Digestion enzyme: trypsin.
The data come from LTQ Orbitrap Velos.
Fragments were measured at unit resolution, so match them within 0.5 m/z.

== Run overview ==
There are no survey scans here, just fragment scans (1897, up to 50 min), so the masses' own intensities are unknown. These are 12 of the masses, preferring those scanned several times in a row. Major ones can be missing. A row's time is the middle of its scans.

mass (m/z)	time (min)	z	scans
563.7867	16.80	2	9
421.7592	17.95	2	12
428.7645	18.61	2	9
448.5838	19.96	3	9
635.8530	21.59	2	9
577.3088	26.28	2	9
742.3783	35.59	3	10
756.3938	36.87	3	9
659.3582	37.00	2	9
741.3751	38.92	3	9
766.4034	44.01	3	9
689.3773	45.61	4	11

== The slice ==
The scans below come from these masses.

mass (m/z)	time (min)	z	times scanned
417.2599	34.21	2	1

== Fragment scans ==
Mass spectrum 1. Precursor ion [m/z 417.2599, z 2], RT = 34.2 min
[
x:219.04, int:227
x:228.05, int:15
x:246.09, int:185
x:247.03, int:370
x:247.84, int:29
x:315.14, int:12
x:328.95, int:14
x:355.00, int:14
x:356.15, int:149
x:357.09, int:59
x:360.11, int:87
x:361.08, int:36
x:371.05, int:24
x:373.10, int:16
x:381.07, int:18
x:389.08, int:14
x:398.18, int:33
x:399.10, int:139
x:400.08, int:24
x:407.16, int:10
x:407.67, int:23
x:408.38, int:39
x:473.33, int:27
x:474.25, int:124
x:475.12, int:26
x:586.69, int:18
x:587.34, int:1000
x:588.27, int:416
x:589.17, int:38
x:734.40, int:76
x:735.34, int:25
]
Rank 1: VFIVIDK (fairly confident, 90%)
Peaks accounted for: 587.34: y5 | 588.27: y5 iso1 | 247.03: b2 | 219.04: a2 | 474.25: y4 | 360.11: b3 | 734.40: y6 | 408.38: precursor-H2O^2 | 475.12: y4 iso1 | 735.34: y6 iso1

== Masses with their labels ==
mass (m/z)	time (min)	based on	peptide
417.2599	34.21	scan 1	VFIVIDK